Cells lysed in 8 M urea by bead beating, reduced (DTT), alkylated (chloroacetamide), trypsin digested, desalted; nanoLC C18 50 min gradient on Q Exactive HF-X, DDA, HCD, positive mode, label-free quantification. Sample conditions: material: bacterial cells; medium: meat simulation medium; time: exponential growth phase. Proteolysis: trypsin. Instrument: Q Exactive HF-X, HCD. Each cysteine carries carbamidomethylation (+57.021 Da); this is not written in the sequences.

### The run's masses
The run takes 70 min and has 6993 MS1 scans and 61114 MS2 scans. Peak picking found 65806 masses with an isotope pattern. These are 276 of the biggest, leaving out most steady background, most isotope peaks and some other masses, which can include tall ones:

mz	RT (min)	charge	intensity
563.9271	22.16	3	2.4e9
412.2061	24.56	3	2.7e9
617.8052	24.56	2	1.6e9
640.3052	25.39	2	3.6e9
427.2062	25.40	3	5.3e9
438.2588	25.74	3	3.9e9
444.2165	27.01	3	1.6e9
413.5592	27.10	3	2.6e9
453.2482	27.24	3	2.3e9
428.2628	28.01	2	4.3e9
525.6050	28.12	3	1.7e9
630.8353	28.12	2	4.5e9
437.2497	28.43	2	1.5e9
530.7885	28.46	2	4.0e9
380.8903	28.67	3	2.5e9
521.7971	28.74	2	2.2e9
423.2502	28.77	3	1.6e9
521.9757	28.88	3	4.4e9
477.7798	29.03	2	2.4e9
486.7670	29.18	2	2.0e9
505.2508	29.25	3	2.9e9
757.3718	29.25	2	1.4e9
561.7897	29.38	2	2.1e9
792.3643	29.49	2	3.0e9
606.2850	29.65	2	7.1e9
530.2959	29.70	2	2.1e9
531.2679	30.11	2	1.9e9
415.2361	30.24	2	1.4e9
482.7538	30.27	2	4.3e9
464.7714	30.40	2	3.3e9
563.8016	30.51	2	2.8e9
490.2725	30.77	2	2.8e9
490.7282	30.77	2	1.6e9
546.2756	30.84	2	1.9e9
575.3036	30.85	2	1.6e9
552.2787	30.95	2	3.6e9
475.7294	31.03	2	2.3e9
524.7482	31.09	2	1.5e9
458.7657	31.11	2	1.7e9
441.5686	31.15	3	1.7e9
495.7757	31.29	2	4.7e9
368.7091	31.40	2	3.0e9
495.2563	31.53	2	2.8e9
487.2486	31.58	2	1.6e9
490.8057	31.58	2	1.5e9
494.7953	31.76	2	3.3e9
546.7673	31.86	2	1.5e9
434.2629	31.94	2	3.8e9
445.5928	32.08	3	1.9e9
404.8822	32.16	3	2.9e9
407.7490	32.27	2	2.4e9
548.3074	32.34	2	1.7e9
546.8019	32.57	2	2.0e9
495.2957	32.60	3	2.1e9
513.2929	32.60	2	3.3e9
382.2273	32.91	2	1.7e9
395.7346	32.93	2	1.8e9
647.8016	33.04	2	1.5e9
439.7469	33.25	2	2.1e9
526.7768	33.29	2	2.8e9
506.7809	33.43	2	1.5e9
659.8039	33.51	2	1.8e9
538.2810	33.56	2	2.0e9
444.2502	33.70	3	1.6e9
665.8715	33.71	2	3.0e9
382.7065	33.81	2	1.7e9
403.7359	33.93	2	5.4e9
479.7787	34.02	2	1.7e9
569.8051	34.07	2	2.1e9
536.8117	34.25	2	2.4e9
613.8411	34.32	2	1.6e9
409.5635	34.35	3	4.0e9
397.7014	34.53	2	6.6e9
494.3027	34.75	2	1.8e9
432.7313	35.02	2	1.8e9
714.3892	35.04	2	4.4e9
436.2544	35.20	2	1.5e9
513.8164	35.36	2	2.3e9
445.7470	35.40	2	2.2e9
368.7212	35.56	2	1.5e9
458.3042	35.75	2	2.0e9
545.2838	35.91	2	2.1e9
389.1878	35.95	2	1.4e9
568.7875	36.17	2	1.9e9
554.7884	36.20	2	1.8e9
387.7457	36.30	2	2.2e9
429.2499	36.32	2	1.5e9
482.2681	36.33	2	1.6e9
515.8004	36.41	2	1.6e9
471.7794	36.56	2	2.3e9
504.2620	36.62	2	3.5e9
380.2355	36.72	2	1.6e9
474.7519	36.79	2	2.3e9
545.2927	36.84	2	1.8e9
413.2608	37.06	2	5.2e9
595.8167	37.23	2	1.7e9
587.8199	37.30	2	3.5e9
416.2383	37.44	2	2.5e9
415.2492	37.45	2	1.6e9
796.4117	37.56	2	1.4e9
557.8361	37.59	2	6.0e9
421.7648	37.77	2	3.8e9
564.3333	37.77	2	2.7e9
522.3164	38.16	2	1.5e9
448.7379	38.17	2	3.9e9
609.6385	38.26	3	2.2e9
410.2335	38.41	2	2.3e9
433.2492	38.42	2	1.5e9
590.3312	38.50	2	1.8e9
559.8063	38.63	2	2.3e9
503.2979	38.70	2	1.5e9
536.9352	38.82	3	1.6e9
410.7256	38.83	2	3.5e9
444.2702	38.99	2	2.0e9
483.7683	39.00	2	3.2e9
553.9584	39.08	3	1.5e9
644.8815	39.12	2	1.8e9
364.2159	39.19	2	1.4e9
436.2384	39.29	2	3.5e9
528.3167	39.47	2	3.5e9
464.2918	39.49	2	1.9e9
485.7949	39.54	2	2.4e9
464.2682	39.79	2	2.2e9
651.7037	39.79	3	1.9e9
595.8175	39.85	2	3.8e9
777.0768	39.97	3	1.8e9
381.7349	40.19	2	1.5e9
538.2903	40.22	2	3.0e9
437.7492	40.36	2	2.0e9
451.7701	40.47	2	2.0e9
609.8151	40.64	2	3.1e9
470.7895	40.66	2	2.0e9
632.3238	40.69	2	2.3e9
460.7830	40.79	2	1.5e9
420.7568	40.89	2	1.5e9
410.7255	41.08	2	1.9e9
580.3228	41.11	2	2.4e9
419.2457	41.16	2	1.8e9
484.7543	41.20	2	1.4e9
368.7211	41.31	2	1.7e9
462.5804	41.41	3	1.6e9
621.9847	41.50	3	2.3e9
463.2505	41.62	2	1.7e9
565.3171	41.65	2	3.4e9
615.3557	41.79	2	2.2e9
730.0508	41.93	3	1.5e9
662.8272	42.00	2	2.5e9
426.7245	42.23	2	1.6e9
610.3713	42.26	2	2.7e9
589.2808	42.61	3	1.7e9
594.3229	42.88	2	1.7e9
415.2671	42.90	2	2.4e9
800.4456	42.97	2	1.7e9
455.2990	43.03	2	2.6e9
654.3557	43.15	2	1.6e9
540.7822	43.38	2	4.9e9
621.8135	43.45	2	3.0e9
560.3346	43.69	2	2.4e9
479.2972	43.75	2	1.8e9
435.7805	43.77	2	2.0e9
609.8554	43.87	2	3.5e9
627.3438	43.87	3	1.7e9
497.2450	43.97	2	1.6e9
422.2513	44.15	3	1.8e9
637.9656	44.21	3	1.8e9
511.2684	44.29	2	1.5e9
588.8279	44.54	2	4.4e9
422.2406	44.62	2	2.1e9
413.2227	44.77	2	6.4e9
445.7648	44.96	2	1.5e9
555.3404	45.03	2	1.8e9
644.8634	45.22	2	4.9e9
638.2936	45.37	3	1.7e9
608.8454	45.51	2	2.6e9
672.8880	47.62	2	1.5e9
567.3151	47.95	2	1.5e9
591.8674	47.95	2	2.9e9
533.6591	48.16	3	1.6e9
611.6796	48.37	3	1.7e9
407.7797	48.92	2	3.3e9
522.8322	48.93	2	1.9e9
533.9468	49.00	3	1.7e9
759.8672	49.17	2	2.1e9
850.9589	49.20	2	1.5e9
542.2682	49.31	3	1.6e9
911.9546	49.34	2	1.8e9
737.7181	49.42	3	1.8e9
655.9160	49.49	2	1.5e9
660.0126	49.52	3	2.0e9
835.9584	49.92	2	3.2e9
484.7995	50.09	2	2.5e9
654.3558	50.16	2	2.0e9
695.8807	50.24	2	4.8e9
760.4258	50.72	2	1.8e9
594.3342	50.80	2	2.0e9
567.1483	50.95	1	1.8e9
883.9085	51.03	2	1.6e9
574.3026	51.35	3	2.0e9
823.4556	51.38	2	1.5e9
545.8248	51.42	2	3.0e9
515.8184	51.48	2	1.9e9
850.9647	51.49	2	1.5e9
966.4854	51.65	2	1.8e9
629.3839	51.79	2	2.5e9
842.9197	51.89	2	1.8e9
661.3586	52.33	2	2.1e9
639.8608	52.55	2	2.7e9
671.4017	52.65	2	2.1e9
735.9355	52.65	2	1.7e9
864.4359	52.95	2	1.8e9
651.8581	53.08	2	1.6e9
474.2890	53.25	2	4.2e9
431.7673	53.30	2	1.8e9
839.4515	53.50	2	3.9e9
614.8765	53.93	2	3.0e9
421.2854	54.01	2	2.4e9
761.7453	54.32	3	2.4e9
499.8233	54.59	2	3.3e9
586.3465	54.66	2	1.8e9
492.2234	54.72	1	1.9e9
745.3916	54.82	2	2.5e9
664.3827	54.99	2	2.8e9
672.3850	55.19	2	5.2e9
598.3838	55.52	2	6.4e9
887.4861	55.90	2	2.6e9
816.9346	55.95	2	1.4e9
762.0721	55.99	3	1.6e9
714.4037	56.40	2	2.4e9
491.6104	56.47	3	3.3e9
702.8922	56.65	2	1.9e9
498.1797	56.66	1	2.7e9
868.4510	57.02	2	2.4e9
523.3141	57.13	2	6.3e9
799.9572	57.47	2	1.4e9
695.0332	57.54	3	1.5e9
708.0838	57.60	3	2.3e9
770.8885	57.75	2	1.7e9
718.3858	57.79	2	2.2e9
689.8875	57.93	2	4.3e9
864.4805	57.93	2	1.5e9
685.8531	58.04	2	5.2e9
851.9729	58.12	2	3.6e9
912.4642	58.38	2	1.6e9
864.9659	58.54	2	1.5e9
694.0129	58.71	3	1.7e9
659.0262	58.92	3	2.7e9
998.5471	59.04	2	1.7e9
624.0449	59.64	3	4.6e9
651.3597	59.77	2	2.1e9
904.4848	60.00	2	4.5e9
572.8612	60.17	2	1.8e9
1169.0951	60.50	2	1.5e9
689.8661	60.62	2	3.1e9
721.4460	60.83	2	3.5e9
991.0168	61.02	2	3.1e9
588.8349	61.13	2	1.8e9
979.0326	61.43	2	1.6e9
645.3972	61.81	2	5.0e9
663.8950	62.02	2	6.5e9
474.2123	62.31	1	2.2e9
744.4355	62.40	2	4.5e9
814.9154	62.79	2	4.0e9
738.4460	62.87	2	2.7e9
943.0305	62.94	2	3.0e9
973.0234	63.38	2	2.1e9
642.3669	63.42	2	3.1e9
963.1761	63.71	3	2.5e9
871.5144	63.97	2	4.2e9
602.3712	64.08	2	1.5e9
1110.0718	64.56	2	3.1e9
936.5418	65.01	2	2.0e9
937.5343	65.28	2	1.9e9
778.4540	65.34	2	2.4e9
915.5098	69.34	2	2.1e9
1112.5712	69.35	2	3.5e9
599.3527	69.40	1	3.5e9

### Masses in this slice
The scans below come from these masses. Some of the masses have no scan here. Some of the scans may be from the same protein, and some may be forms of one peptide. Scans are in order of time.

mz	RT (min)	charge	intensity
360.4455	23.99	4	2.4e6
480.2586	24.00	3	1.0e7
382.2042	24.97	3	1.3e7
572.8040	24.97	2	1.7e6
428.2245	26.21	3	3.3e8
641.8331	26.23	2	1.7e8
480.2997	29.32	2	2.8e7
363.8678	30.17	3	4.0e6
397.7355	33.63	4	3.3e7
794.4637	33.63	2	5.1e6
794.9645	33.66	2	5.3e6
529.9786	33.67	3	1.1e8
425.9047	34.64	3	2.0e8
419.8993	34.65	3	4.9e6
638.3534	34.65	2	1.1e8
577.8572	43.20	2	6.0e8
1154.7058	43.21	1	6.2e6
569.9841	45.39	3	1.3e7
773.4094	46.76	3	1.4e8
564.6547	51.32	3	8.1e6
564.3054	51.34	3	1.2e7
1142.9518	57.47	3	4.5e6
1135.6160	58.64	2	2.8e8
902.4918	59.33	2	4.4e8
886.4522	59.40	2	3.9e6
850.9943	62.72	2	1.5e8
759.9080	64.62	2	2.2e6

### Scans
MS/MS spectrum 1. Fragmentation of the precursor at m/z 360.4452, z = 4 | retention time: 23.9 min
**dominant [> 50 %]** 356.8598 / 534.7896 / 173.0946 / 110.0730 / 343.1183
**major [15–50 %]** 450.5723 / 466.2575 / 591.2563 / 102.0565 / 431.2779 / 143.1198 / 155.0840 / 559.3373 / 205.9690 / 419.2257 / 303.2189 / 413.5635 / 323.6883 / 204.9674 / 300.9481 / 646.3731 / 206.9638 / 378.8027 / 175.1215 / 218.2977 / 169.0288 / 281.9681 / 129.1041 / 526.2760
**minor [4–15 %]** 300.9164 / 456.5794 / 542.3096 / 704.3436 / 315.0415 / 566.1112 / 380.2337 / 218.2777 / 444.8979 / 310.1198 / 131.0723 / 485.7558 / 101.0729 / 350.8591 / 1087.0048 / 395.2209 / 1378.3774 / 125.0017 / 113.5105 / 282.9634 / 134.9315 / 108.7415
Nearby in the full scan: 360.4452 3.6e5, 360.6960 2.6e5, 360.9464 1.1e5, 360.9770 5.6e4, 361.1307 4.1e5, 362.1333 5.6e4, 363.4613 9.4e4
Ion assignments:
ion	m/z
y(9)+++	356.86
y(9)++	534.79
a(2)	173.09
imm(H)	110.07
y(8)++	466.26
imm(E)	102.06
y(3)	431.28
y(4)	559.34
y(2)	303.22
y(11)+++	413.56
y(5)++	323.69
y(5)	646.37
y(1)	175.12
y(9)-NH3++	526.28
y(12)+++	456.58
y(4)-NH3	542.31
y(6)++	380.23
internal HGD	310.12
imm(Q)	101.07
Peptide: AEGIHGDLSQQKR
How sure: almost certain
Protein: DEAD-box ATP-dependent RNA helicase CshA (cshA, A0A5F0MT66)

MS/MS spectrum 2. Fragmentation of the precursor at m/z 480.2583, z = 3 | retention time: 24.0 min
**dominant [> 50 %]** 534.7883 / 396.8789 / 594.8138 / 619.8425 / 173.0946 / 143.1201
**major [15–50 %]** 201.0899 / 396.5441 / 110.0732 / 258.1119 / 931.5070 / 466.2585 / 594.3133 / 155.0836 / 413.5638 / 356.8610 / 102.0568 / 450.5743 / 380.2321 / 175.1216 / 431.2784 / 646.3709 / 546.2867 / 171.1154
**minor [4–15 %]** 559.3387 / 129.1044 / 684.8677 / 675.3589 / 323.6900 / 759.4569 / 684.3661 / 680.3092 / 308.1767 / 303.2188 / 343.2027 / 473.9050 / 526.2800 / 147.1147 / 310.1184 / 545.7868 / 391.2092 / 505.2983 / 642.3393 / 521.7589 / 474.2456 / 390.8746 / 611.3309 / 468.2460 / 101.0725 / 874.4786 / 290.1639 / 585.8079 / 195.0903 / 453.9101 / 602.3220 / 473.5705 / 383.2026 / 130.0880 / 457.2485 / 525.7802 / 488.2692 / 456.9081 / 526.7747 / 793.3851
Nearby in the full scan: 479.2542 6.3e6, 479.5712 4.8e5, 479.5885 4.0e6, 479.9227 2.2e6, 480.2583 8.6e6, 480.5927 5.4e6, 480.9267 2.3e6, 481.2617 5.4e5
The same neutral mass as scan 1, at another charge and at about the same time. Shared peaks include scan 1's y(3), y(4), y(5), y(5)++, y(6)++, y(8)++, y(9)++ and y(11)+++.
Ion assignments:
ion	m/z
y(9)++	534.79
y(11)++	619.84
a(2)	173.09
internal GI-CO	143.12
b(2)	201.09
imm(H)	110.07
b(3)	258.11
y(8)	931.51
y(8)++	466.26
y(11)+++	413.56
imm(E)	102.06
y(6)++	380.23
y(1)	175.12
y(3)	431.28
y(5)	646.37
internal GI	171.12
y(4)	559.34
y(12)++ M+1	684.87
y(12)-H2O++	675.36
y(5)++	323.69
y(6)	759.46
y(12)++	684.37
b(7)	680.31
internal GIH	308.18
y(2)	303.22
y(9)-NH3++	526.28
internal HGD	310.12
y(11)-NH3++	611.33
imm(Q)	101.07
y(7)	874.48
internal HG	195.09
y(8)-H2O++	457.25
y(9)-H2O++	525.78
Peptide: AEGIHGDLSQQKR
How sure: almost certain
Protein: DEAD-box ATP-dependent RNA helicase CshA (cshA, A0A5F0MT66)

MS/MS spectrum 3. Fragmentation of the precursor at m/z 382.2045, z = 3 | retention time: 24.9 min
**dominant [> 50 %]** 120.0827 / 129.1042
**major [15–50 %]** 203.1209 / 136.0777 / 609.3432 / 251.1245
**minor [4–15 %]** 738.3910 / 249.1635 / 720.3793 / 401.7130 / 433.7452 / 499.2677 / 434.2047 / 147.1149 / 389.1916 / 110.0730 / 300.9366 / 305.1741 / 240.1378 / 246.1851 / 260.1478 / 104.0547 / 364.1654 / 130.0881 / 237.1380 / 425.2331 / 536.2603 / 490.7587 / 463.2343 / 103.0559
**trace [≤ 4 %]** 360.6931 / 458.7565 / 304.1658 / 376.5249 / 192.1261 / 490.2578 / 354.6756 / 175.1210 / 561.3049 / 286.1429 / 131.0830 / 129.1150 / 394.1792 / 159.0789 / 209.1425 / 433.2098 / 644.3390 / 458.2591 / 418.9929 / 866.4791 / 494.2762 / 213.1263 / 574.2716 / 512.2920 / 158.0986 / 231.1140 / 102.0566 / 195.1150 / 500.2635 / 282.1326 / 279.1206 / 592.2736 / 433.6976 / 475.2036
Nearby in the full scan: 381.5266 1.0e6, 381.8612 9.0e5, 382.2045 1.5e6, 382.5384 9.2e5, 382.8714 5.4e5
Ion assignments:
ion	m/z
imm(F)	120.08
y(1)-H2O	129.10
y(5)	609.34
a(2)	251.12
y(6)	738.39
y(6)-H2O	720.38
y(7)++	433.75
y(8)++	499.27
y(1)	147.11
internal MKE	389.19
imm(H)	110.07
y(5)++	305.17
y(2)	246.19
internal MK	260.15
imm(M)	104.05
internal PEH	364.17
y(1)-NH3	130.09
internal HV	237.14
y(7)-NH3++	425.23
b(4)	536.26
y(8)-NH3++	490.76
internal PEHV	463.23
y(6)-H2O++	360.69
p-NH3+++	376.52
y(3)++	192.13
y(8)-H2O++	490.26
internal HV-CO	209.14
y(7)	866.48
y(4)-H2O	494.28
y(4)	512.29
imm(E)	102.06
b(2)	279.12
Peptide: FMKEPEHVK
How sure: almost certain
Protein: DEAD-box ATP-dependent RNA helicase CshA (cshA, A0A5F0MT66)

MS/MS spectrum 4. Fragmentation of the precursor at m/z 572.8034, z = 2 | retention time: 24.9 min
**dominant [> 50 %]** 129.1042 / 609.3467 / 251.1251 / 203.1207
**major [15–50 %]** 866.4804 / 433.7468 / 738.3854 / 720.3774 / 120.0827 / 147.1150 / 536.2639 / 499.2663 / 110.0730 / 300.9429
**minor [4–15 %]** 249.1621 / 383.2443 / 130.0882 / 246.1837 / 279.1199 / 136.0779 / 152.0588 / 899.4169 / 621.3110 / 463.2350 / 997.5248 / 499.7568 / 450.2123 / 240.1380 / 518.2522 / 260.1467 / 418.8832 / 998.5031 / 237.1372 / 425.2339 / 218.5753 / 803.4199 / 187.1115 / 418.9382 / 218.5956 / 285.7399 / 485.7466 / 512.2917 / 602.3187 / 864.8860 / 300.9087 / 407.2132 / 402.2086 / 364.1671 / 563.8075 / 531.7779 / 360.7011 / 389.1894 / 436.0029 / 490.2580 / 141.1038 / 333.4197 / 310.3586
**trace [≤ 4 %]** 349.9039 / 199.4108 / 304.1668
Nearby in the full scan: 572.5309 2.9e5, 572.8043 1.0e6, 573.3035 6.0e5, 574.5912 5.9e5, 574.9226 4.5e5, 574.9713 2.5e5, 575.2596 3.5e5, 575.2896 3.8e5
The same neutral mass as scan 3, in a different charge state and at about the same time. Recurring here: that scan's y(1), y(2), y(4), y(5), y(6), y(7), y(7)++ and y(8)++.
Ion assignments:
ion	m/z
y(1)-H2O	129.10
y(5)	609.35
a(2)	251.13
y(7)	866.48
y(7)++	433.75
y(6)	738.39
y(6)-H2O	720.38
imm(F)	120.08
y(1)	147.12
b(4)	536.26
y(8)++	499.27
imm(H)	110.07
y(3)	383.24
y(1)-NH3	130.09
y(2)	246.18
b(2)	279.12
b(7)	899.42
internal PEHV	463.24
y(8)	997.52
b(7)++	450.21
b(4)-H2O	518.25
internal MK	260.15
internal HV	237.14
y(7)-NH3++	425.23
y(4)	512.29
b(3)	407.21
internal PEH	364.17
internal MKE	389.19
y(8)-H2O++	490.26
Peptide: FMKEPEHVK
How sure: almost certain
Protein: DEAD-box ATP-dependent RNA helicase CshA (cshA, A0A5F0MT66)

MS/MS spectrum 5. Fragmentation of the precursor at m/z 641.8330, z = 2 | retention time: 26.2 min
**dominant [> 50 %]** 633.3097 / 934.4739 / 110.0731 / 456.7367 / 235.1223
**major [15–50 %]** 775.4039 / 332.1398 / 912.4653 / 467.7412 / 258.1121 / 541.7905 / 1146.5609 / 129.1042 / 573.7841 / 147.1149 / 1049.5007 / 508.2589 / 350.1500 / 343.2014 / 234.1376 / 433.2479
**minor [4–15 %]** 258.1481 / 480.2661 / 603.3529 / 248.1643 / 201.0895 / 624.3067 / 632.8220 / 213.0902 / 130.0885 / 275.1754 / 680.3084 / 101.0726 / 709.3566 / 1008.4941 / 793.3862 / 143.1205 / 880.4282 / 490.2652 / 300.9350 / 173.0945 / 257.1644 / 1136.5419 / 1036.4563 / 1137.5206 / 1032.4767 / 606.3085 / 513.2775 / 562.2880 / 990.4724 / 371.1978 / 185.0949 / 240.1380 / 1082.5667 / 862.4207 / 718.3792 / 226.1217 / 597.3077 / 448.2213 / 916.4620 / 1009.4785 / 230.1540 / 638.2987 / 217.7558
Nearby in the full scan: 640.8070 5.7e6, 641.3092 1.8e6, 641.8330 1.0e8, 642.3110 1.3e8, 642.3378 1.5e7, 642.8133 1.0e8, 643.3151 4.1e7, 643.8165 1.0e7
Compared with scan 1, this peptide measures about 156.10 Da lighter. Moved by the same mass, divided by the ion's charge: that scan's y(2) to 147.11 (y(1) here), y(3) to 275.18 (y(2) here), y(5) to 490.27 (y(4) here), y(9)++ to 456.74 (y(8)++ here).
Ion assignments:
ion	m/z
imm(H)	110.07
y(8)++	456.74
y(7)	775.40
y(8)	912.47
b(3)	258.11
y(10)++	541.79
y(1)-H2O	129.10
y(1)	147.11
b(5)	508.26
a(4)	343.20
y(2)-NH3	258.15
a(5)	480.27
y(5)	603.35
b(2)	201.09
p-H2O++	632.82
y(1)-NH3	130.09
y(2)	275.18
b(7)	680.31
imm(Q)	101.07
b(10)	1008.49
b(8)	793.39
b(9)	880.43
y(4)	490.27
a(2)	173.09
y(2)-H2O	257.16
b(11)	1136.54
y(11)++	606.31
y(9)++	513.28
b(10)-H2O	990.47
b(4)	371.20
y(10)	1082.57
b(9)-H2O	862.42
y(6)	718.38
y(11)-H2O++	597.31
y(8)-NH3++	448.22
Peptide: AEGIHGDLSQQK
How sure: almost certain
Protein: DEAD-box ATP-dependent RNA helicase CshA (cshA, A0A5F0MT66)
Probable second peptide in the scan: HPDPQFEGQTK (2+, m/z 642.31): b(2) 235.12, y(2) 248.16, b(3) 350.15, y(4) 433.25, y(5) 562.29, y(6) 709.36, y(8) 934.47, b(9) 1036.46, y(9) 1049.50, y(10) 1146.56

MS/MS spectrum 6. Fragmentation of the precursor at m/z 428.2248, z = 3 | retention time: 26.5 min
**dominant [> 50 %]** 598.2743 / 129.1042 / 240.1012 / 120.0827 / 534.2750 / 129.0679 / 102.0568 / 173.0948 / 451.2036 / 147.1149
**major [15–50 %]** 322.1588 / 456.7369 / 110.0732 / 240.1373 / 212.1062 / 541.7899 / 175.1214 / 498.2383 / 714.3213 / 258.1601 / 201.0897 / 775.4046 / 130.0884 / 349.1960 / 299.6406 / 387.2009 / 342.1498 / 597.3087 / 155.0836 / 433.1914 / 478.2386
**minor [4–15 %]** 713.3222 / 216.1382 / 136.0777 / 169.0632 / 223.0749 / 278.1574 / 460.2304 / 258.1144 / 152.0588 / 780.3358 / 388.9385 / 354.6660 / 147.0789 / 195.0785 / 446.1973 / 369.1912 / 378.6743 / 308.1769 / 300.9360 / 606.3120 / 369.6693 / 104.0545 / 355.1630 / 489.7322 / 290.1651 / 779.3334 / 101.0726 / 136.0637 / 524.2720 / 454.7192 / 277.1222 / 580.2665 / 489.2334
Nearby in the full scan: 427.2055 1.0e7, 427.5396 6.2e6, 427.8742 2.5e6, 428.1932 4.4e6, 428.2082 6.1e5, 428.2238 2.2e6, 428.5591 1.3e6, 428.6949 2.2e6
Same neutral mass as scan 5, in a different charge state and at about the same time. Recurring here: that scan's b(2), b(3), y(1), y(7), y(8)++, y(10)++ and y(11)++.
Ion assignments:
ion	m/z
y(1)-H2O	129.10
b(3)-H2O	240.10
imm(E)	102.06
a(2)	173.09
y(1)	147.11
y(8)++	456.74
imm(H)	110.07
y(10)++	541.79
b(2)	201.09
y(7)	775.40
y(1)-NH3	130.09
y(11)-H2O++	597.31
b(3)	258.11
internal GIH	308.18
y(11)++	606.31
imm(Q)	101.07
Peptide: AEGIHGDLSQQK
How sure: highly likely
Protein: DEAD-box ATP-dependent RNA helicase CshA (cshA, A0A5F0MT66)

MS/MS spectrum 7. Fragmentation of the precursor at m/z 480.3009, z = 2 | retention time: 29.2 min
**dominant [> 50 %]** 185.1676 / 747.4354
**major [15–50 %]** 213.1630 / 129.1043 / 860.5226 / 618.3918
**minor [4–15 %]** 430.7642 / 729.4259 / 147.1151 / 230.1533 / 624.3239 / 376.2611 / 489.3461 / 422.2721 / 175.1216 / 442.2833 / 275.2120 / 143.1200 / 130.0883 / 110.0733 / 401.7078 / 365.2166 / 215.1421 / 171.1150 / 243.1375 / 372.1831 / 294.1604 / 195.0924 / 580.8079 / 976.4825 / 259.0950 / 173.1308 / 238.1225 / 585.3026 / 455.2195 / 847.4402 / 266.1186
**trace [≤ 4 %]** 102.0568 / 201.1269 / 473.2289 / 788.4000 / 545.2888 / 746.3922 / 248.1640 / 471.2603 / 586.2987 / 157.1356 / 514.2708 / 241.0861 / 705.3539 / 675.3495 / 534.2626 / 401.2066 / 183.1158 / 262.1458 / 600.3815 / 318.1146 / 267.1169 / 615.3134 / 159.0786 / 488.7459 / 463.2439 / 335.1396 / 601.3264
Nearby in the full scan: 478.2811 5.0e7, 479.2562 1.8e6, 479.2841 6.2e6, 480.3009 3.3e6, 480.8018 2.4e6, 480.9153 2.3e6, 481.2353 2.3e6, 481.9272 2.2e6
Ion assignments:
ion	m/z
a(2)	185.17
y(6)	747.44
b(2)	213.16
y(1)-H2O	129.10
y(7)	860.52
y(5)	618.39
y(7)++	430.76
y(6)-H2O	729.43
y(1)	147.12
internal TK	230.15
y(3)	376.26
y(4)	489.35
y(2)	275.21
y(1)-NH3	130.09
y(6)-H2O++	365.22
internal LT	215.14
internal IE	243.14
internal IEE	372.18
internal EE	259.10
imm(E)	102.06
internal EELT	473.23
internal EE-H2O	241.09
y(5)-H2O	600.38
Peptide: VIEELTKK
How sure: almost certain
Protein: DEAD-box ATP-dependent RNA helicase CshA (cshA, A0A5F0MT66)

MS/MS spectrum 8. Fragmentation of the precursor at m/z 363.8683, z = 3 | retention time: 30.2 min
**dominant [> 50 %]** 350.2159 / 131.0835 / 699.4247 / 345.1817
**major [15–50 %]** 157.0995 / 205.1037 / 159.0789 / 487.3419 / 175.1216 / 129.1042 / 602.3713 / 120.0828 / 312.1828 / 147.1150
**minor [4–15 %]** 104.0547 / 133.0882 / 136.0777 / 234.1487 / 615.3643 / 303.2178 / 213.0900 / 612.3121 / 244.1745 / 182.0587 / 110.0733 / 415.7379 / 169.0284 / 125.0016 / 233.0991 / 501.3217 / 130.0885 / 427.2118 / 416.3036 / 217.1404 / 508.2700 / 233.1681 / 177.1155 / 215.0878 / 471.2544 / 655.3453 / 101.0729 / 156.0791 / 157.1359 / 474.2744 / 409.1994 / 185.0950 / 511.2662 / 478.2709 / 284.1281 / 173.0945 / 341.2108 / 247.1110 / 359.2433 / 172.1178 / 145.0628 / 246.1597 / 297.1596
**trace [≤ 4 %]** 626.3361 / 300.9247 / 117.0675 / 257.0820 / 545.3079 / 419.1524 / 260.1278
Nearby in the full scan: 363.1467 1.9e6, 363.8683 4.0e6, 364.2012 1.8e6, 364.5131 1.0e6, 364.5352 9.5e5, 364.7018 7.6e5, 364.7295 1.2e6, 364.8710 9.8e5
Ion assignments:
ion	m/z
y(6)++	350.22
a(2)	131.08
y(6)	699.42
internal TM-CO	205.10
b(2)	159.08
y(4)	487.34
y(1)	175.12
y(5)	602.37
imm(M)	104.05
y(2)	303.22
internal PD	213.09
y(4)++	244.17
y(7)++	415.74
internal TM	233.10
y(3)	416.30
internal TM-H2O	215.09
internal PD-CO	185.10
internal PDA	284.13
internal AT	173.09
y(6)-H2O++	341.21
b(3)	260.13
Peptide: SATMPDAIKR
How sure: almost certain
Protein: DEAD-box ATP-dependent RNA helicase CshA (cshA, A0A5F0MT66)

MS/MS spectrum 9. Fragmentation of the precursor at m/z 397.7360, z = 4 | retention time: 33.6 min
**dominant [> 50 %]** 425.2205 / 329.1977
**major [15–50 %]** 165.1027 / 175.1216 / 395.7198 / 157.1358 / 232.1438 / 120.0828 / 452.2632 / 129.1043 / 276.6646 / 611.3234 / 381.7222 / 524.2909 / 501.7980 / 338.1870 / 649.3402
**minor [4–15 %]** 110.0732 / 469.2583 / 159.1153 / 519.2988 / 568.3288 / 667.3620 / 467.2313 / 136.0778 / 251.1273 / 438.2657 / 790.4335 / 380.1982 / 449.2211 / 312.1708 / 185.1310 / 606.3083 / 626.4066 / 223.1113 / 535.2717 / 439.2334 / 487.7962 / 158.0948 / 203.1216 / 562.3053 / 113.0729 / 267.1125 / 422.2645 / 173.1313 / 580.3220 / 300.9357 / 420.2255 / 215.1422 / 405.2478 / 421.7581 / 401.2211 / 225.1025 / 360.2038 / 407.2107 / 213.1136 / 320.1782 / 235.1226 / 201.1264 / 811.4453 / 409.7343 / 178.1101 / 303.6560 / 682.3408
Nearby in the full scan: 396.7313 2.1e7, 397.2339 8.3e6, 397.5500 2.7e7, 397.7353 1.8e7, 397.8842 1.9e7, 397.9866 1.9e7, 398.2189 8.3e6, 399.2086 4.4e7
Ion assignments:
ion	m/z
y(3)	329.20
y(3)++	165.10
y(1)	175.12
b(7)++	395.72
a(2)	157.14
y(2)	232.14
b(8)++	452.26
b(9)++	501.80
imm(H)	110.07
y(5)-H2O	469.26
y(6)-H2O	568.33
b(7)	790.43
y(3)-NH3	312.17
b(2)	185.13
y(1)-NH3	158.09
internal PH	235.12
Peptide: ALKDQPHIVVGTPGR
How sure: almost certain
Protein: DEAD-box ATP-dependent RNA helicase CshA (cshA, A0A5F0MT66)

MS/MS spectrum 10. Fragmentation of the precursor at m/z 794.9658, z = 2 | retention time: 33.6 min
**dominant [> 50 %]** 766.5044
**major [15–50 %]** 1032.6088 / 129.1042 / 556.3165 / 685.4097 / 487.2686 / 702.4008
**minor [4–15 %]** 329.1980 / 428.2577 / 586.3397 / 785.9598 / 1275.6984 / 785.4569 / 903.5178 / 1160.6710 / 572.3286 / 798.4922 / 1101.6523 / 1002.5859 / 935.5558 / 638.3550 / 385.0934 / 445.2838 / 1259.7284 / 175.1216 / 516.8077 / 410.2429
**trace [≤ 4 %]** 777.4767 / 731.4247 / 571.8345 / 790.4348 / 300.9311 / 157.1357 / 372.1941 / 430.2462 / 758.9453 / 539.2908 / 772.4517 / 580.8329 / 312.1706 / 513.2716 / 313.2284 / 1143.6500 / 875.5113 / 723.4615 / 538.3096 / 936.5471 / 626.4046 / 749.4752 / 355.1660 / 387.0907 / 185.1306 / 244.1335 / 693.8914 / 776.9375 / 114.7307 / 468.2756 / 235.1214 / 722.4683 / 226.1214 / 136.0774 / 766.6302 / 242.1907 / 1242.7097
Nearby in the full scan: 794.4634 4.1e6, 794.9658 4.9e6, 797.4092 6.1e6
Ion assignments:
ion	m/z
y(10)	1032.61
b(5)	556.32
y(7)	685.41
y(5)	487.27
y(13)++	702.40
y(3)	329.20
b(4)	428.26
y(6)	586.34
p-H2O++ M+1	785.96
y(12)	1275.70
p-H2O++	785.46
b(8)	903.52
y(11)	1160.67
y(11)-NH3++	572.33
y(8)	798.49
b(10)	1101.65
b(9)	1002.59
y(9)	935.56
y(12)++	638.36
b(12)	1259.73
y(1)	175.12
y(10)++	516.81
b(4)-H2O	410.24
y(11)-H2O++	571.83
b(7)	790.43
a(2)	157.14
internal KDQ	372.19
y(4)	430.25
y(14)++	758.95
b(5)-NH3	539.29
y(11)++	580.83
y(3)-NH3	312.17
b(3)	313.23
y(11)-NH3	1143.65
b(5)-H2O	538.31
b(2)	185.13
internal KD	244.13
y(13)-NH3++	693.89
internal PH	235.12
internal QP	226.12
internal LK	242.19
b(12)-NH3	1242.71
Peptide: ALKDQPHIVVGTPGR picked at isotope +1
How sure: almost certain
Protein: DEAD-box ATP-dependent RNA helicase CshA (cshA, A0A5F0MT66)

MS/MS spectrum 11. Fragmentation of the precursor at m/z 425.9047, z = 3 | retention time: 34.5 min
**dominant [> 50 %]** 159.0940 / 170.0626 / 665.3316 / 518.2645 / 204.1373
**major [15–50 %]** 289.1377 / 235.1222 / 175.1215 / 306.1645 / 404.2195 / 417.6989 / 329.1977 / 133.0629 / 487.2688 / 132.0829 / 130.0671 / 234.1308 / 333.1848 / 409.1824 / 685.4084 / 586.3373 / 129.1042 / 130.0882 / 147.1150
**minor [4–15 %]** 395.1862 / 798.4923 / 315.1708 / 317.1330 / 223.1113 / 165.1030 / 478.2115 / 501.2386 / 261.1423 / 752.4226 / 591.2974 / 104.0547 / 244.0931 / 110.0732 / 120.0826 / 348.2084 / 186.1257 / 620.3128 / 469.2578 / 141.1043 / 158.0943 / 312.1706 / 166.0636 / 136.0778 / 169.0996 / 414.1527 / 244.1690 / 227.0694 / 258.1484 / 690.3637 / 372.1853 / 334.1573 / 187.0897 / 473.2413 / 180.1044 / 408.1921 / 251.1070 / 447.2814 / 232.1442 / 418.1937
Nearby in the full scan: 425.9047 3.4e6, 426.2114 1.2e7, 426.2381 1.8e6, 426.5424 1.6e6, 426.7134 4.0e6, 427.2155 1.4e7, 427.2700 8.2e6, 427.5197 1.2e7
Against scan 9, this peptide measures about 312.22 Da lighter. Recurring here: that scan's y(1), y(2), y(3) and y(3)++. Moved by the same mass: that scan's b(7) to 478.21 (b(4) here).
Ion assignments:
ion	m/z
y(1)	175.12
y(3)	329.20
y(5)	487.27
y(7)	685.41
y(6)	586.34
y(8)	798.49
y(3)++	165.10
b(4)	478.21
b(5)	591.30
b(2)	244.09
imm(H)	110.07
internal PHI	348.21
y(5)-H2O	469.26
y(1)-NH3	158.09
y(3)-NH3	312.17
b(2)-NH3	227.07
internal VGT	258.15
b(6)	690.36
y(2)	232.14
Peptide: DQPHIVVGTPGR
How sure: almost certain
Protein: DEAD-box ATP-dependent RNA helicase CshA (cshA, A0A5F0MT66)

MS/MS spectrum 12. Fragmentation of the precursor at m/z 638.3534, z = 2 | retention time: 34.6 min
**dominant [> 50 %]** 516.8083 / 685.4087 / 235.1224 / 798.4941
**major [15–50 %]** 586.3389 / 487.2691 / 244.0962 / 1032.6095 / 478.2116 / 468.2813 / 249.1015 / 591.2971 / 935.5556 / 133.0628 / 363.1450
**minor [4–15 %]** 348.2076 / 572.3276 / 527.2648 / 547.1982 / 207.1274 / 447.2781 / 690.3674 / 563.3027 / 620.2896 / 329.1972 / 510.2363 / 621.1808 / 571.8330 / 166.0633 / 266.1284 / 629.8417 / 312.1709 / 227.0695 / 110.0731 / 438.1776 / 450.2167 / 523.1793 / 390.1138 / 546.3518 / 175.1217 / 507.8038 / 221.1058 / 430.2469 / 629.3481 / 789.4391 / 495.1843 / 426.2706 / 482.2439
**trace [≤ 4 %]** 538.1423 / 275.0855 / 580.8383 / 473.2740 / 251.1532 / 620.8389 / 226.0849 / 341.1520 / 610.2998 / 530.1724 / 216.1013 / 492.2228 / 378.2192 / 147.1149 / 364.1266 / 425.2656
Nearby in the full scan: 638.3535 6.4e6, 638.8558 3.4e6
Same neutral mass as scan 11, at another charge and at about the same time. Recurring here: scan 11's b(5), b(6), y(1), y(3), y(5), y(6), y(7) and y(8).
Ion assignments:
ion	m/z
y(10)++	516.81
y(7)	685.41
internal PH	235.12
y(8)	798.49
y(6)	586.34
y(5)	487.27
b(2)	244.10
y(10)	1032.61
b(4)	478.21
y(9)++	468.28
b(5)	591.30
y(9)	935.56
internal PHI	348.21
y(11)-NH3++	572.33
internal PH-CO	207.13
internal PHIV	447.28
b(6)	690.37
a(5)	563.30
y(3)	329.20
y(11)-H2O++	571.83
p-NH3++	629.84
y(3)-NH3	312.17
b(2)-NH3	227.07
imm(H)	110.07
a(4)	450.22
internal PHIVV	546.35
y(1)	175.12
y(10)-H2O++	507.80
y(4)	430.25
p-H2O++	629.35
b(7)	789.44
y(11)++	580.84
internal HI	251.15
b(2)-H2O	226.08
b(3)	341.15
a(2)	216.10
Peptide: DQPHIVVGTPGR
How sure: almost certain
Protein: DEAD-box ATP-dependent RNA helicase CshA (cshA, A0A5F0MT66)

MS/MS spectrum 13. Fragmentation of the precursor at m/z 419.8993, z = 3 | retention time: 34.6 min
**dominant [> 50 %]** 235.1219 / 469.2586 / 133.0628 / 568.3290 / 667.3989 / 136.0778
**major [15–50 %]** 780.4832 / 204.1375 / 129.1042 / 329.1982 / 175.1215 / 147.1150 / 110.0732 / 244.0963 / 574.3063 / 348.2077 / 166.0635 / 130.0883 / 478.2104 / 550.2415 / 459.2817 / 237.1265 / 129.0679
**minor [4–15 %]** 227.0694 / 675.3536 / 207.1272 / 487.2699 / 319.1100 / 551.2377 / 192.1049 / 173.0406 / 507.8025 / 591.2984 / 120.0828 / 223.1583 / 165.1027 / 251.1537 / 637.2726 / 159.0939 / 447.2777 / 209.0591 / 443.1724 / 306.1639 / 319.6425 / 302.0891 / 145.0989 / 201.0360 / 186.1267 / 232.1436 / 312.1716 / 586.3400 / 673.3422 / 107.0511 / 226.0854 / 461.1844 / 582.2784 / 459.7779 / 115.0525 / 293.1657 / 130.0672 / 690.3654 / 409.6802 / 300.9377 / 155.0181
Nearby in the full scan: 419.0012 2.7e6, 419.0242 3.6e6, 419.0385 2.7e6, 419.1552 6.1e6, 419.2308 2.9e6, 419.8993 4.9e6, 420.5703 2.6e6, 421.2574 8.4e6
Against scan 12, this peptide measures about 18.02 Da lighter. Shared peaks include scan 12's b(2), b(4), b(5), b(6), y(1) and y(3). Moved by the same mass, divided by the ion's charge: that scan's y(5) to 469.26, y(6) to 568.33, y(7) to 667.40, y(8) to 780.48, y(10)++ to 507.80.
Ion assignments:
ion	m/z
y(5)	469.26
y(6)	568.33
y(7)	667.40
y(8)	780.48
y(3)	329.20
y(1)	175.12
imm(H)	110.07
b(2)	244.10
internal PHI	348.21
b(4)	478.21
b(2)-NH3	227.07
y(10)++	507.80
b(5)	591.30
y(3)++	165.10
internal PHIV	447.28
y(2)	232.14
y(3)-NH3	312.17
b(6)-NH3	673.34
b(2)-H2O	226.09
b(4)-NH3	461.18
b(6)	690.37
Peptide: DQPHIVVGT[-18.0106]PGR
How sure: highly likely
Protein: DEAD-box ATP-dependent RNA helicase CshA (cshA, A0A5F0MT66)

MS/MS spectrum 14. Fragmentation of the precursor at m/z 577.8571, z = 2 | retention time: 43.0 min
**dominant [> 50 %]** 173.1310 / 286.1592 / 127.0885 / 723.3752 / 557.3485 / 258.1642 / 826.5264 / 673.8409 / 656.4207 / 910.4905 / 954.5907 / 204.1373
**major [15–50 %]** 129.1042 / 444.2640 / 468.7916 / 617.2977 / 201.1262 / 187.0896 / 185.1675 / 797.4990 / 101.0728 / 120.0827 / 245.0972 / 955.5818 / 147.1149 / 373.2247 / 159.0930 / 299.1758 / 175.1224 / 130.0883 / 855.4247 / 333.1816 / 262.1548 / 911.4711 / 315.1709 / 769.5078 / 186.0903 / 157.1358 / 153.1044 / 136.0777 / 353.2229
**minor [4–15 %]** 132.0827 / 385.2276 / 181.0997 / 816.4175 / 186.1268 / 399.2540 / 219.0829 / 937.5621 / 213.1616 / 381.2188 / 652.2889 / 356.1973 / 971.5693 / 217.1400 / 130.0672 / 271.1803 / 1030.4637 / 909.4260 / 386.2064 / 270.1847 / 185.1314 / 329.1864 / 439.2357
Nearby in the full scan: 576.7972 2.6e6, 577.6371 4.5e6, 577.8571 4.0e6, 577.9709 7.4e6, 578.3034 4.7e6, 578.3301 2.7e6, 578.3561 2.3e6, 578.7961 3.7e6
Ion assignments:
ion	m/z
a(2)	173.13
y(5)	557.35
y(2)-H2O	258.16
y(8)	826.53
y(6)	656.42
y(9)	954.59
y(4)	444.26
y(9)-H2O++	468.79
b(2)	201.13
imm(Q)	101.07
y(3)	373.22
internal QGL	299.18
y(1)	175.12
y(7)	769.51
y(9)-NH3	937.56
y(3)-NH3	356.20
b(4)	386.21
internal GLV	270.18
b(3)	329.19
Peptide: TVQGLVIAPTR
How sure: almost certain
Protein: DEAD-box ATP-dependent RNA helicase CshA (cshA, A0A5F0MT66)

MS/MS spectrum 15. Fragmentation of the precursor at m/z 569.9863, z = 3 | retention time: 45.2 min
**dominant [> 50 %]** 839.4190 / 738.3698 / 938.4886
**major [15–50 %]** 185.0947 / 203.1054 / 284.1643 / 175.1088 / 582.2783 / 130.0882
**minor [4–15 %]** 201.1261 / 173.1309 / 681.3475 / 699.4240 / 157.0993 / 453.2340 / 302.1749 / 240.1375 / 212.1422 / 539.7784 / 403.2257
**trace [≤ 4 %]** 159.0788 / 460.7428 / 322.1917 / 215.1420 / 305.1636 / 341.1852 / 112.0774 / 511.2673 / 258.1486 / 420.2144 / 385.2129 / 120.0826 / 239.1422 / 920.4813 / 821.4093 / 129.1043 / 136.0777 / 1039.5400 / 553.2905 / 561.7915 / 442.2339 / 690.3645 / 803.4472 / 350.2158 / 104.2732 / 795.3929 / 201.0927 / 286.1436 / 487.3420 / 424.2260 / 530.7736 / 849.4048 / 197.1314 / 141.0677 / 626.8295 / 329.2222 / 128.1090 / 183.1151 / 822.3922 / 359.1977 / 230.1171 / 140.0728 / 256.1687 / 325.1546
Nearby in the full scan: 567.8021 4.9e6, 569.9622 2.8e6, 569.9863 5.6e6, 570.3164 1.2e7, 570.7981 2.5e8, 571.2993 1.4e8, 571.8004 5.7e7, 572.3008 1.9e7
Relative to scan 8, the neutral mass is about 618.35 Da heavier. The peaks in common include that scan's y(4), y(6) and y(6)++.
Ion assignments:
ion	m/z
y(6)	699.42
imm(F)	120.08
y(10)++	553.29
y(6)++	350.22
y(4)	487.34
y(11)++	626.83
b(2)	230.12
Peptide: QTLLFSATM[+15.9949]PDAIKR
How sure: highly likely
Protein: DEAD-box ATP-dependent RNA helicase CshA (cshA, A0A5F0MT66)

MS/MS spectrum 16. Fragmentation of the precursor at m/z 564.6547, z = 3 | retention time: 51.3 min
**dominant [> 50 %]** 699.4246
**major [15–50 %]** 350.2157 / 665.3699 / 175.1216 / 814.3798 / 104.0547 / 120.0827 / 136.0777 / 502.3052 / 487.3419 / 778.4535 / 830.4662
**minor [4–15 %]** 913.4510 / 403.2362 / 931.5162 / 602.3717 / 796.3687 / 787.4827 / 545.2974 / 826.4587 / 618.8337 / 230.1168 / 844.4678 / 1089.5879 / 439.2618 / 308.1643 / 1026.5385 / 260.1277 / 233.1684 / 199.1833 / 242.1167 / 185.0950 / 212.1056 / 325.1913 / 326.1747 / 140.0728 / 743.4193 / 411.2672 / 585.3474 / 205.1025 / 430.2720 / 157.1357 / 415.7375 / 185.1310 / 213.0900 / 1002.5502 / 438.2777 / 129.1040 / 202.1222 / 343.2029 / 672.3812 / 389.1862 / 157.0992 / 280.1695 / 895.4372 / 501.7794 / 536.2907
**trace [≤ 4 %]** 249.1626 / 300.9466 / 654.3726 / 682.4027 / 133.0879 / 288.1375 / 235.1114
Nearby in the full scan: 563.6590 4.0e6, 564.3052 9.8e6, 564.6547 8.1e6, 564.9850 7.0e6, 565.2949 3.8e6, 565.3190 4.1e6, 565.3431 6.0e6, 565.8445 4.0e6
Compared with scan 15, this peptide measures about 15.99 Da lighter. The peaks in common include that scan's b(2), y(4), y(6) and y(6)++. Moved by the same mass, divided by the ion's charge: that scan's y(10)++ to 545.30, y(11)++ to 618.83.
Ion assignments:
ion	m/z
y(6)	699.42
y(6)++	350.22
y(1)	175.12
imm(M)	104.05
imm(F)	120.08
y(4)	487.34
y(7)	830.47
y(8)	931.52
y(5)	602.37
y(10)++	545.30
y(11)++	618.83
b(2)	230.12
b(8)-H2O	844.47
y(10)	1089.59
b(4)-NH3	439.26
internal SAT	260.13
internal SAT-H2O	242.12
b(2)-H2O	212.11
b(3)-H2O	325.19
b(3)-NH3	326.17
b(7)-H2O	743.42
b(5)-H2O	585.35
internal AI-CO	157.14
y(7)++	415.74
internal AI	185.13
b(2)-NH3	213.09
y(9)	1002.55
b(4)-H2O	438.28
a(2)	202.12
b(3)	343.20
b(6)-H2O	672.38
y(9)++	501.78
y(10)-H2O++	536.29
y(6)-NH3	682.40
internal FS	235.11
Peptide: QTLLFSATMPDAIKR
How sure: highly likely
Protein: DEAD-box ATP-dependent RNA helicase CshA (cshA, A0A5F0MT66)

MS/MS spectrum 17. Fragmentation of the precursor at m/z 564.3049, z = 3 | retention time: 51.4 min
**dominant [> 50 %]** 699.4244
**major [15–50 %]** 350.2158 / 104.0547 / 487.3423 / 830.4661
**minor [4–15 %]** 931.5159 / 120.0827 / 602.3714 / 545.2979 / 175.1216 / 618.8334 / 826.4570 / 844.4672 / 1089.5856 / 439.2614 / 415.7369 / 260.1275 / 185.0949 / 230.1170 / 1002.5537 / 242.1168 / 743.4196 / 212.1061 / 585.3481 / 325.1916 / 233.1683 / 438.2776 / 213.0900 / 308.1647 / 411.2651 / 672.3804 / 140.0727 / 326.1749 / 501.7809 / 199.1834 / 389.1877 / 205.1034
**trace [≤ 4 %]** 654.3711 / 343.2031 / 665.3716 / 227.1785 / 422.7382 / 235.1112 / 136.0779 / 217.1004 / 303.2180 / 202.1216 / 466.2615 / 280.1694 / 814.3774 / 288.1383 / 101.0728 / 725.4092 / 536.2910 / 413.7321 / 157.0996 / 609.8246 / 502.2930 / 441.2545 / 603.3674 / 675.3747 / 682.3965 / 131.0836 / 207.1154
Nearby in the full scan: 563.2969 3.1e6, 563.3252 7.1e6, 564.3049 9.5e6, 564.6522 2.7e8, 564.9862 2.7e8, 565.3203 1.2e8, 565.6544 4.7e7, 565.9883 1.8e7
Ion assignments: none made
Peptide: no peptide assigned

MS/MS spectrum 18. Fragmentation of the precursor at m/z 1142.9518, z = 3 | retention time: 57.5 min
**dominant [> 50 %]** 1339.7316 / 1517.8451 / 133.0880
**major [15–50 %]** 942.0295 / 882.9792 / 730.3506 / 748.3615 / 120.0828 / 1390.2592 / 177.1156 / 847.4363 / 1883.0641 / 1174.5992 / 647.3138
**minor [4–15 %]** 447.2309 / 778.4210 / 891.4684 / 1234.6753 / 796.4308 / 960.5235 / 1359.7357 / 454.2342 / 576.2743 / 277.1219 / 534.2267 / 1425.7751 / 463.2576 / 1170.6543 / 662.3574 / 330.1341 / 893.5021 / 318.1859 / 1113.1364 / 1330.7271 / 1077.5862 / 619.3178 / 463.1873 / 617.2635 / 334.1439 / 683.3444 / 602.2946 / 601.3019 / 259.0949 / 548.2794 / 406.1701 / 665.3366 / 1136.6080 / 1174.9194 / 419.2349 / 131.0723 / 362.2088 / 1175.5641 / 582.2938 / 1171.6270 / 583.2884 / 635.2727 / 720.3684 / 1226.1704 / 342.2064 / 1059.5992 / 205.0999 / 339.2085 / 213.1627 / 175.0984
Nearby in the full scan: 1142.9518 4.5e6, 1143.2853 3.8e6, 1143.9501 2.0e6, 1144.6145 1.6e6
Ion assignments:
ion	m/z
y(26)++	1339.73
y(19)++	942.03
b(7)-H2O	730.35
b(7)	748.36
imm(F)	120.08
y(27)++	1390.26
y(9)	847.44
y(19)	1883.06
b(6)	647.31
b(4)	447.23
y(24)++	1234.68
y(10)	960.52
y(14)	1359.74
internal PIQD	454.23
b(5)	576.27
internal FE	277.12
y(28)++	1425.78
y(5)	463.26
y(23)++	1170.65
y(7)	662.36
internal EEA	330.13
y(18)++	893.50
b(3)	318.19
y(22)++	1113.14
y(26)-H2O++	1330.73
a(6)	619.32
internal GFEE	463.19
internal GFE	334.14
internal PIQDQT	683.34
internal EE	259.09
a(5)	548.28
p-H2O+++	1136.61
a(4)	419.23
y(4)	362.21
internal PIQDQ	582.29
a(7)	720.37
y(24)-NH3++	1226.17
y(11)	1059.60
internal GF	205.10
internal PIQ	339.21
internal VI	213.16
Peptide: LGFEEATPIQDQTIPLALEGKDVIGQAQTGTGK picked at isotope +1
How sure: almost certain
Protein: DEAD-box ATP-dependent RNA helicase CshA (cshA, A0A5F0MT66)

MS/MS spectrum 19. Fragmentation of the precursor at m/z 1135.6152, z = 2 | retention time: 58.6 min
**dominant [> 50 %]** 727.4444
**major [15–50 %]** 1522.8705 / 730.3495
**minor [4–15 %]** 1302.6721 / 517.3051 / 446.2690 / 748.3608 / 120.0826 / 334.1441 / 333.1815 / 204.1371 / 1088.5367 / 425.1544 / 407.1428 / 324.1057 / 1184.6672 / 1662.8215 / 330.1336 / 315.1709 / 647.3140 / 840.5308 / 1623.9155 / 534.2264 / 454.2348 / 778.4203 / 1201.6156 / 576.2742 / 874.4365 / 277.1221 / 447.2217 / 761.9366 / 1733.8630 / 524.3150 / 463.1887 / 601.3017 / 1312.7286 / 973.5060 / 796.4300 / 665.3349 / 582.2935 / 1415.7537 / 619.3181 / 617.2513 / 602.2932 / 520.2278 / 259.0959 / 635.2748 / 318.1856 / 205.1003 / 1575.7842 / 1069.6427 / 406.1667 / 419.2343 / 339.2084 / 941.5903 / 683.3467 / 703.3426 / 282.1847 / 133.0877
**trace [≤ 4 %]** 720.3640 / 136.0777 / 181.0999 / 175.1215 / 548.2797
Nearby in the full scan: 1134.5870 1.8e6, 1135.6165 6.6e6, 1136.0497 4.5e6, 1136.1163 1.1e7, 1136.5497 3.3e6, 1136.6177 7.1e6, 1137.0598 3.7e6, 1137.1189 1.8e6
Ion assignments:
ion	m/z
y(7)	727.44
y(14)	1522.87
b(7)-H2O	730.35
y(5)	517.31
y(4)	446.27
b(7)	748.36
imm(F)	120.08
internal GFE	334.14
y(3)	333.18
y(2)	204.14
y(11)	1184.67
internal EEA	330.13
y(3)-H2O	315.17
b(6)	647.31
y(8)	840.53
y(15)	1623.92
internal PIQD	454.23
b(5)	576.27
internal FE	277.12
y(14)++	761.94
internal PLALE	524.32
internal GFEE	463.19
y(12)	1312.73
internal PIQDQ	582.29
a(6)	619.32
internal EE	259.10
b(3)	318.19
internal GF	205.10
y(10)	1069.64
internal FEE	406.17
internal PIQ	339.21
internal PIQDQT	683.35
internal PLA	282.18
a(7)	720.36
a(5)	548.28
Peptide: LGFEEATPIQDQTIPLALEGK
How sure: almost certain
Protein: DEAD-box ATP-dependent RNA helicase CshA (cshA, A0A5F0MT66)

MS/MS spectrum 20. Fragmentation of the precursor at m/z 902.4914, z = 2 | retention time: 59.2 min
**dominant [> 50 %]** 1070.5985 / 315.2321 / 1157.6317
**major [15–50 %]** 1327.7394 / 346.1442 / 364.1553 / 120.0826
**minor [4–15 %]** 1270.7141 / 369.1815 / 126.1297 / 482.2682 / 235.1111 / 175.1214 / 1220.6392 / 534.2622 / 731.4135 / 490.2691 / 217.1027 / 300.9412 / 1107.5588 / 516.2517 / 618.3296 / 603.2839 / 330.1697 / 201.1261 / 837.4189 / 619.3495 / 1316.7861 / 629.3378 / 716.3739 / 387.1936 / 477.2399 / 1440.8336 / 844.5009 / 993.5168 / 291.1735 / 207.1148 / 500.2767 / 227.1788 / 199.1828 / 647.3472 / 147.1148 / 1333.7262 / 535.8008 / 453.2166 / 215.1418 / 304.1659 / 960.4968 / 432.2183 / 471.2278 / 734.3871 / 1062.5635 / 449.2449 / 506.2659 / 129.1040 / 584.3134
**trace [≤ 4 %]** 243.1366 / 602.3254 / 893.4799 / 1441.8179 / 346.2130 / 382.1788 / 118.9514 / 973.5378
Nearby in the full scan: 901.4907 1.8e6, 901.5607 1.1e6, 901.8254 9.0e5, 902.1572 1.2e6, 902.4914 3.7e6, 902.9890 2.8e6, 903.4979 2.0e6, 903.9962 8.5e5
Ion assignments:
ion	m/z
y(9)	1070.60
y(10)	1157.63
y(12)	1327.74
b(3)-H2O	346.14
b(3)	364.16
imm(F)	120.08
y(11)	1270.71
b(2)	235.11
y(1)	175.12
b(5)	534.26
y(6)	731.41
y(4)	490.27
b(2)-H2O	217.10
b(5)-H2O	516.25
y(5)	618.33
internal SEL	330.17
internal LS	201.13
a(6)	619.35
b(6)-H2O	629.34
b(7)-H2O	716.37
internal SELG	387.19
b(4)	477.24
y(13)	1440.83
y(7)	844.50
a(2)	207.11
internal LL	227.18
internal LL-CO	199.18
b(6)	647.35
y(9)++	535.80
internal EL-CO	215.14
y(2)	304.17
b(7)	734.39
a(4)	449.24
a(5)	506.27
internal EL	243.14
p-H2O++	893.48
y(8)	973.54
Peptide: FSELGLSPELLQSVER
How sure: almost certain
Protein: DEAD-box ATP-dependent RNA helicase CshA (cshA, A0A5F0MT66)
Probable second peptide in the scan: NPSTAILNGVGFLTEDR (2+, m/z 902.48): b(5) 471.23, b(6) 584.31, y(7) 837.42, y(9) 993.52, y(10) 1107.56, y(11) 1220.64, y(12) 1333.73

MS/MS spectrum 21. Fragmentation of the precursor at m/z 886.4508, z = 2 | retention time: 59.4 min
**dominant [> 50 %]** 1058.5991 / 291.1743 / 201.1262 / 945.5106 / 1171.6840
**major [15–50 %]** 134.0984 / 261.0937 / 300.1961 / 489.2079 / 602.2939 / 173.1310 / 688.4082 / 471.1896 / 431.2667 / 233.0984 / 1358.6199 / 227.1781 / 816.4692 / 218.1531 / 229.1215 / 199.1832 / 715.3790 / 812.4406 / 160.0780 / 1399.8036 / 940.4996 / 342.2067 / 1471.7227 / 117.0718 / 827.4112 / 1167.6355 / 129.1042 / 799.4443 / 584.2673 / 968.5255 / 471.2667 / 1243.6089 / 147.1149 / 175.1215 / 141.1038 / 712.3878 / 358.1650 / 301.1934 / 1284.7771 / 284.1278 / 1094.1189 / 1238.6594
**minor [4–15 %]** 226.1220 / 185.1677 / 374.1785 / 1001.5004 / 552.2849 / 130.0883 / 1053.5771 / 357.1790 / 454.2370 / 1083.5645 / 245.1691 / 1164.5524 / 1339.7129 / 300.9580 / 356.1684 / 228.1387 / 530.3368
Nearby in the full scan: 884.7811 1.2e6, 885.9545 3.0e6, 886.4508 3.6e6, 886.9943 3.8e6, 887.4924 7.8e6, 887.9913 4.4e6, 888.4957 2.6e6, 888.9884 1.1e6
Ion assignments:
ion	m/z
y(7)	940.50
y(6)	827.41
y(9)	1167.64
y(1)	175.12
y(5)	712.39
b(3)-H2O	284.13
y(10)	1238.66
y(8)	1053.58
y(11)	1339.71
Peptide: ATEMTANLIDQYFVR
How sure: highly likely
Protein: DEAD-box ATP-dependent RNA helicase CshA (cshA, A0A5F0MT66)
Probable second peptide in the scan: EMIDLLLEQGTVNVAK (2+, m/z 886.99): y(1) 147.11, y(2) 218.15, b(2) 261.09, b(3) 374.18, y(4) 431.27, b(4) 489.21, y(5) 530.34, b(5) 602.29, y(7) 688.41, b(6) 715.38, y(8) 816.47, y(9) 945.51, y(10) 1058.60, y(11) 1171.68

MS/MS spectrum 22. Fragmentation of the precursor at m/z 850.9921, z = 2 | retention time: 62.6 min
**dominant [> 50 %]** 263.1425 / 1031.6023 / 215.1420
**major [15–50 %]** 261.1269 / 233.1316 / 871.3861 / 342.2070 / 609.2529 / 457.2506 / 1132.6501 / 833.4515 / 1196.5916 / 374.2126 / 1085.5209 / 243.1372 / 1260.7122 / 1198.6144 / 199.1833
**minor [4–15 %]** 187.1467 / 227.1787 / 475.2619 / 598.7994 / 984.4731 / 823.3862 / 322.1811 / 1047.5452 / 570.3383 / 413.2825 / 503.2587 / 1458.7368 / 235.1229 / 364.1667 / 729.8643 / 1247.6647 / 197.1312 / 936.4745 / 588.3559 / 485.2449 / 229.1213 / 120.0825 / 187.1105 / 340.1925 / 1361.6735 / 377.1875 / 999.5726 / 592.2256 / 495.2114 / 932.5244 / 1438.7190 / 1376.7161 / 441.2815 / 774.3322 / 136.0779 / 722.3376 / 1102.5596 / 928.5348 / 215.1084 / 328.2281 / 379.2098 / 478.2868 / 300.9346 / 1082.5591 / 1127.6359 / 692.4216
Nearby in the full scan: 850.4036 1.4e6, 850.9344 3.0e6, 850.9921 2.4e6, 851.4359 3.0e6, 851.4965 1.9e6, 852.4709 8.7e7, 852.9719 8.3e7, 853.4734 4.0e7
Ion assignments:
ion	m/z
y(9)	1031.60
b(3)	342.21
y(10)	1132.65
y(11)	1260.71
a(2)	199.18
b(2)	227.18
a(4)	413.28
imm(F)	120.08
b(4)	441.28
y(3)	379.21
y(4)	478.29
y(6)	692.42
Peptide: LLDVQTPELTIVFGR
How sure: almost certain
Protein: DEAD-box ATP-dependent RNA helicase CshA (cshA, A0A5F0MT66)

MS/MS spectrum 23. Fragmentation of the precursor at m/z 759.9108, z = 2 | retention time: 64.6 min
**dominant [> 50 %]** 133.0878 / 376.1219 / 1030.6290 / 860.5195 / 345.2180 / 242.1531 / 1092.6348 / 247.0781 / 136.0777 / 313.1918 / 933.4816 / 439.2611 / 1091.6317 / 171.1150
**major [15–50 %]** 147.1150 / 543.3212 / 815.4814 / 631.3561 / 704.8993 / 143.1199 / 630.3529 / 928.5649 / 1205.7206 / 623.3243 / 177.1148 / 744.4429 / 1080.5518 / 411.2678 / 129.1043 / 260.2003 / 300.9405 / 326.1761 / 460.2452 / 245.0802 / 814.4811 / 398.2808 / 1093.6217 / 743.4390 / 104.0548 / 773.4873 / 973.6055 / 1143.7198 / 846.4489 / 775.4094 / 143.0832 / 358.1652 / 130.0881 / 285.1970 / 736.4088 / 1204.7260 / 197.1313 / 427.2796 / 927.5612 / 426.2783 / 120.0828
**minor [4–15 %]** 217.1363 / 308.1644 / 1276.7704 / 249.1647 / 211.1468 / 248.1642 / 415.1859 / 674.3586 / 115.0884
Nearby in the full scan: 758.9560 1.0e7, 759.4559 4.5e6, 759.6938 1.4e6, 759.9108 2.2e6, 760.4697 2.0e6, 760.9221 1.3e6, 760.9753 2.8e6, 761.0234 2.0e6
Ion assignments:
ion	m/z
y(9)	933.48
b(4)	439.26
y(1)	147.12
y(5)	543.32
y(10)	1080.55
a(4)	411.27
y(1)-H2O	129.10
y(2)	260.20
b(3)	326.18
imm(M)	104.05
y(8)	846.45
y(7)	775.41
y(1)-NH3	130.09
imm(F)	120.08
b(3)-H2O	308.16
y(6)	674.36
Peptide: [-17.0265]-QTLLFSATMPDAIK
How sure: almost certain
Protein: DEAD-box ATP-dependent RNA helicase CshA (cshA, A0A5F0MT66)
Probable second peptide in the scan: GLAALYLAIGLDPTK (2+, m/z 758.45): b(2) 171.12, b(3) 242.15, y(2) 248.16, b(4) 313.19, y(3) 345.22, b(5) 426.28, y(4) 460.25, y(6) 630.35, y(7) 743.44, y(8) 814.48, y(9) 927.56

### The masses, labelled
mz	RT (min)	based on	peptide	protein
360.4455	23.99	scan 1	AEGIHGDLSQQKR	cshA
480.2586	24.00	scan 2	AEGIHGDLSQQKR	cshA
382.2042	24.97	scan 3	FMKEPEHVK	cshA
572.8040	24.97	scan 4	FMKEPEHVK	cshA
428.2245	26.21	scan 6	AEGIHGDLSQQK	cshA
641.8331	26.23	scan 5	AEGIHGDLSQQK	cshA
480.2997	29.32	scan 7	VIEELTKK	cshA
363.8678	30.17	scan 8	SATMPDAIKR	cshA
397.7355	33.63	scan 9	ALKDQPHIVVGTPGR	cshA
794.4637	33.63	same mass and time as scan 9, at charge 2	ALKDQPHIVVGTPGR	cshA
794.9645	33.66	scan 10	ALKDQPHIVVGTPGR picked at isotope +1	cshA
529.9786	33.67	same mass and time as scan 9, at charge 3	ALKDQPHIVVGTPGR	cshA
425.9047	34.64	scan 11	DQPHIVVGTPGR	cshA
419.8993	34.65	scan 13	DQPHIVVGT[-18.0106]PGR	cshA
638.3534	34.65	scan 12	DQPHIVVGTPGR	cshA
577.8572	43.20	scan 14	TVQGLVIAPTR	cshA
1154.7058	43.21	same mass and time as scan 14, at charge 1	TVQGLVIAPTR	cshA
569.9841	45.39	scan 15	QTLLFSATM[+15.9949]PDAIKR	cshA
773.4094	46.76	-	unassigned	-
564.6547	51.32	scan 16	QTLLFSATMPDAIKR	cshA
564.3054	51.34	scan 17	unassigned	-
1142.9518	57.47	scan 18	LGFEEATPIQDQTIPLALEGKDVIGQAQTGTGK picked at isotope +1	cshA
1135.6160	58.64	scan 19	LGFEEATPIQDQTIPLALEGK	cshA
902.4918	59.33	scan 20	FSELGLSPELLQSVER	cshA
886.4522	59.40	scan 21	ATEMTANLIDQYFVR	cshA
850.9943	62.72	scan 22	LLDVQTPELTIVFGR	cshA
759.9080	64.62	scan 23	[-17.0265]-QTLLFSATMPDAIK	cshA

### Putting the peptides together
- Scans 1, 2, 3, 4, 5, 6, 7, 8, 9, 10, 11, 12, 13, 14, 15, 16, 18, 19, 20, 21, 22 and 23: 15 peptides of DEAD-box ATP-dependent RNA helicase CshA (cshA, A0A5F0MT66). These scans cover residues 8-56, 74-84, 120-134, 181-195, 200-208, 211-225, 238-252, 271-283 and 358-365 of its 544 residues.